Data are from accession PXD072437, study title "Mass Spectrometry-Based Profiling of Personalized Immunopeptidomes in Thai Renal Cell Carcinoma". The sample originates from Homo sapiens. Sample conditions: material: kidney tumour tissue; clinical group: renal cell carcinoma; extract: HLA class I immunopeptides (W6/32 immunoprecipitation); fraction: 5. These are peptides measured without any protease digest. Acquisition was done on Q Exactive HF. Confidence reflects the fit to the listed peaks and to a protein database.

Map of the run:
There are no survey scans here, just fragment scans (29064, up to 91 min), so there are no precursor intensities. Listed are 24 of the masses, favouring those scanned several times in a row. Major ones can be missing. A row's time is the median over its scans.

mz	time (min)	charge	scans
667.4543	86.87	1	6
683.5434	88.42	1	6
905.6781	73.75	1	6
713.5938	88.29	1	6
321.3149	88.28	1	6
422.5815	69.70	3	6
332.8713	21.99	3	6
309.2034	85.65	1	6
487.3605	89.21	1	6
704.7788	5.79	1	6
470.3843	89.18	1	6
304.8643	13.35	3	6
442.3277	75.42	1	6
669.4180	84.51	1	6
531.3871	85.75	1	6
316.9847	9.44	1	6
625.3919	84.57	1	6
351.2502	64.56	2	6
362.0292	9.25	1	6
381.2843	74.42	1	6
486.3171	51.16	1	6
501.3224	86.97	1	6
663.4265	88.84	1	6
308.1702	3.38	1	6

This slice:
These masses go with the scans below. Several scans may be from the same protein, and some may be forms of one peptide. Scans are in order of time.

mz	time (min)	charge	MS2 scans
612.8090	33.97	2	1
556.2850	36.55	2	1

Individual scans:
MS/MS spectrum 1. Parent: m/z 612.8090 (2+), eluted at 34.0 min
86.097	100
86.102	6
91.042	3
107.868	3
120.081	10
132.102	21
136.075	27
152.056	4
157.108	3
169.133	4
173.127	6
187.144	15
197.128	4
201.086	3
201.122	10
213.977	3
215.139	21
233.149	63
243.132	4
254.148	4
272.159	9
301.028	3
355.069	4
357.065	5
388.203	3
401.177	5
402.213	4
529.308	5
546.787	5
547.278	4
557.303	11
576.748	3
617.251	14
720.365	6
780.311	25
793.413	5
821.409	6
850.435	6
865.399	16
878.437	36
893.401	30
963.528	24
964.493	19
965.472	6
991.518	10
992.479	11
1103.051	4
Assigned peaks: y1 132.10, y2 233.15, b3 401.18, b5 617.25, b6 780.31, b7 893.40, y2-H2O 215.14, a7 865.40, internal VT-CO 173.13, internal VT 201.12, L/I immonium 86.10, Y immonium 136.08
Match: REDSEYLVTL, 99%
Source protein: Microtubule cross-linking factor 1 (MTCL1, Q9Y4B5)

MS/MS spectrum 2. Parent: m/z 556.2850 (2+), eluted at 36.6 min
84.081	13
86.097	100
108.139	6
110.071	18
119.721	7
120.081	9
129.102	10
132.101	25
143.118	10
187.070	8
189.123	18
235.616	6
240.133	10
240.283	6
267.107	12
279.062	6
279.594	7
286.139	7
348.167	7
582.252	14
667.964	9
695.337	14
Assigned peaks: y1 132.10, y2 189.12, b2 267.11, b5 582.25, b6 695.34, b6 2+ 348.17, y3-H2O 286.14, L/I immonium 86.10, H immonium 110.07
Match: HEVSEIIDGL, 99%
Source protein: Nuclear receptor corepressor 2 (NCOR2, Q9Y618)

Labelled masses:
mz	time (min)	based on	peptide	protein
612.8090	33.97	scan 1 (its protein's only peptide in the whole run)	REDSEYLVTL	MTCL1 (rests on one peptide)
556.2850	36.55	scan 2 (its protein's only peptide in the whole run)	HEVSEIIDGL	NCOR2 (rests on one peptide)